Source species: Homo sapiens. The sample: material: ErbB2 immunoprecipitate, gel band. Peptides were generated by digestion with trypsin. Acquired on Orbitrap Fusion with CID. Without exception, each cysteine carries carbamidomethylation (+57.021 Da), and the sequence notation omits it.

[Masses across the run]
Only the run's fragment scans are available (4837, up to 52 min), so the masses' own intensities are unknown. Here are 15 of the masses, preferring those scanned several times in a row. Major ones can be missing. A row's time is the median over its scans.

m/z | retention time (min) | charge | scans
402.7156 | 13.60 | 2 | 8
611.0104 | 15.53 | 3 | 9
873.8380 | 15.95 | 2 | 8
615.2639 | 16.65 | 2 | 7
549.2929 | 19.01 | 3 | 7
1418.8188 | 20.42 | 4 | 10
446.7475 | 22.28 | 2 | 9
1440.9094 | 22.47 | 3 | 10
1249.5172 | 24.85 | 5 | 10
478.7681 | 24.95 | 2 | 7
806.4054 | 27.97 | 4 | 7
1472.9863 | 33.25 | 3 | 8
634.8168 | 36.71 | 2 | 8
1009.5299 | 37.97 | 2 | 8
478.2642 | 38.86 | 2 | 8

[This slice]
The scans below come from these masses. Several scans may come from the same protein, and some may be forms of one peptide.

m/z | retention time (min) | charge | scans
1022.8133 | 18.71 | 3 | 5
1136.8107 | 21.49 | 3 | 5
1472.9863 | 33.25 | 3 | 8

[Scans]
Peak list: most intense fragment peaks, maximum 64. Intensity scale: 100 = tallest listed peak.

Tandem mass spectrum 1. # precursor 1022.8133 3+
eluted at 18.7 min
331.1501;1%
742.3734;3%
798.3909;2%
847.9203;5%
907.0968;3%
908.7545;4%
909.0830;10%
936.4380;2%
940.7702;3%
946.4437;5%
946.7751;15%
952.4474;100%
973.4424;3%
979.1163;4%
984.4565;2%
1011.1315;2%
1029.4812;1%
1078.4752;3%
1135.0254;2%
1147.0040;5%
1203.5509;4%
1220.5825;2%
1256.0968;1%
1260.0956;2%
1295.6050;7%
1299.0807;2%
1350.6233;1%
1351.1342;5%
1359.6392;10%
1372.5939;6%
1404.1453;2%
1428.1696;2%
Peptide call: NPHQALLHTANRPEDECVGEGLACHQL
Assignment confidence: 90%
From: Receptor tyrosine-protein kinase erbB-2 (ERBB2, P04626)
Peak labels: 952.45 -> y(25)^3; 1359.64 -> y(24)^2; 1295.61 -> y(23)^2; 1372.59 -> y(12); 1351.13 -> y(24)-17^2; 1147.00 -> y(20)^2; 847.92 -> b(15)^2; 1203.55 -> y(21)^2; 1078.48 -> y(19)^2; 1135.03 -> b(20)^2; 1260.10 -> y(22)^2; 798.39 -> y(7); 1428.17 -> y(25)^2; 1404.15 -> b(25)^2; 984.46 -> y(9); 331.15 -> b(3)-18; 1350.62 -> y(24)-18^2

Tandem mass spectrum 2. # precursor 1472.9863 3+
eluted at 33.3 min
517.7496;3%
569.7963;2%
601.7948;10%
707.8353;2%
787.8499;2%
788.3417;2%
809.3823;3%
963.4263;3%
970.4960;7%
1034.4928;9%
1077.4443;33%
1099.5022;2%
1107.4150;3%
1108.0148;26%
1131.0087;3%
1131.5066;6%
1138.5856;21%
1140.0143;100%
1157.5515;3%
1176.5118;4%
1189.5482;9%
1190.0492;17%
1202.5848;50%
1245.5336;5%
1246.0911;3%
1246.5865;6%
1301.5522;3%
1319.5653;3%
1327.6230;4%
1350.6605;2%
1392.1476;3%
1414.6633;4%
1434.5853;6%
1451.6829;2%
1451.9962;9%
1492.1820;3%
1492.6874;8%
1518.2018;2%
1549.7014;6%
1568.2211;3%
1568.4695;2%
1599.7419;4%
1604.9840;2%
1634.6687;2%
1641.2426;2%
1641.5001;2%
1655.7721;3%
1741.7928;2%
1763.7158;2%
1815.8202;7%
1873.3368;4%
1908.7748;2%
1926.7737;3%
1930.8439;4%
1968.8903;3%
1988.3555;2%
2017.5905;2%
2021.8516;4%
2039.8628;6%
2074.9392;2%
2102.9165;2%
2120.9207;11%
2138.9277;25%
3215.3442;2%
Peptide call: SLLEDDDM[Oxidation]GDLVDAEEYLVPQQGFFCPDPAPGAGGM[Oxidation]VHHR
Assignment confidence: 90%
From: Receptor tyrosine-protein kinase erbB-2 (ERBB2, P04626)
Peak labels: 1140.01 -> y(21)^2; 1202.58 -> y(12); 1108.01 -> y(21)-64^2; 2138.93 -> b(19); 1138.59 -> y(12)-64; 1190.05 -> y(22)^2 M+1; 2120.92 -> b(19)-18; 601.79 -> y(12)^2; 1189.55 -> y(22)^2; 1034.49 -> y(10); 1492.69 -> y(27)^2 M+1; 970.50 -> y(10)-64; 1246.59 -> y(23)^2 M+1; 1549.70 -> y(28)^2; 1131.51 -> y(21)-17^2; 1434.59 -> b(13); 2039.86 -> b(18); 1327.62 -> y(24)^2; 2021.85 -> b(18)-18; 1414.66 -> y(14); 1655.77 -> y(30)^2; 1246.09 -> y(23)^2; 963.43 -> y(18)^2; 517.75 -> y(10)^2; 1492.18 -> y(27)^2; 1392.15 -> y(25)^2; 1301.55 -> b(12)-18; 1131.01 -> y(21)-18^2; 1926.77 -> b(17); 809.38 -> y(7); 1107.42 -> b(10); 1157.55 -> y(22)-64^2; 1319.57 -> b(12); 1908.77 -> b(17)-18; 2074.94 -> b(19)-64; 3215.34 -> b(28); 707.84 -> y(14)^2; 1634.67 -> b(15); 787.85 -> y(15)^2; 1741.79 -> y(32)^2; 569.80 -> y(12)-64^2; 1763.72 -> b(16); 1350.66 -> y(14)-64

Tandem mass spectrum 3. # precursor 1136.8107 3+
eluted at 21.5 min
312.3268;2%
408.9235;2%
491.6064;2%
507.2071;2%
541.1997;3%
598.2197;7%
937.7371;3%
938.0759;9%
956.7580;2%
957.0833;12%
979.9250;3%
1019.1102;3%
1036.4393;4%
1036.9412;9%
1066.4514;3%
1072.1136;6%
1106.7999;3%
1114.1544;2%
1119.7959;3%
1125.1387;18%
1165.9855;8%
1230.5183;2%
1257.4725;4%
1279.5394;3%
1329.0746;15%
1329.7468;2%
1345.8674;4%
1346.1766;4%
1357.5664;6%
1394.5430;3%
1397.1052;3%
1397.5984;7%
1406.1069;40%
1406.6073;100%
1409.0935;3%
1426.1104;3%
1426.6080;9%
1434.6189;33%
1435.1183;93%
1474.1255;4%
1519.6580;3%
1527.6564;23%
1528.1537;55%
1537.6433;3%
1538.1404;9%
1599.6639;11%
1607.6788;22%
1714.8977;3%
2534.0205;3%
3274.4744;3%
Peptide call: GHCWGPGPTQCVNCSQFLRGQECVEECR
Assignment confidence: 90%
From: Receptor tyrosine-protein kinase erbB-2 (ERBB2, P04626)
Peak labels: 1406.61 -> y(23)^2 M+1; 1435.12 -> y(24)^2 M+1; 1528.15 -> y(25)^2 M+1; 1406.11 -> y(23)^2; 1434.62 -> y(24)^2; 1527.66 -> y(25)^2; 1607.68 -> y(26)^2; 1329.07 -> y(21)^2; 1426.61 -> y(24)-17^2 M+1; 1538.14 -> b(26)^2 M+1; 1036.94 -> y(16)^2 M+1; 1165.99 -> y(18)^2; 1397.60 -> y(23)-17^2; 598.22 -> b(5); 1072.11 -> y(26)^3; 1357.57 -> y(22)^2; 1036.44 -> y(16)^2; 541.20 -> b(4); 1537.64 -> b(26)^2; 1426.11 -> y(24)-17^2; 1397.11 -> y(23)-18^2

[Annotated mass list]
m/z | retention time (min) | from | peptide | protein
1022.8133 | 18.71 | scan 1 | NPHQALLHTANRPEDECVGEGLACHQL | ERBB2
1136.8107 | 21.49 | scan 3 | GHCWGPGPTQCVNCSQFLRGQECVEECR | ERBB2
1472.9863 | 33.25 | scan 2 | SLLEDDDM[Oxidation]GDLVDAEEYLVPQQGFFCPDPAPGAGGM[Oxidation]VHHR | ERBB2

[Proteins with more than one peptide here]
- Scans 1, 2 and 3: 3 peptides of Receptor tyrosine-protein kinase erbB-2 (ERBB2, P04626). These scans cover residues 488-514, 518-545 and 1007-1046 of its 1255 residues.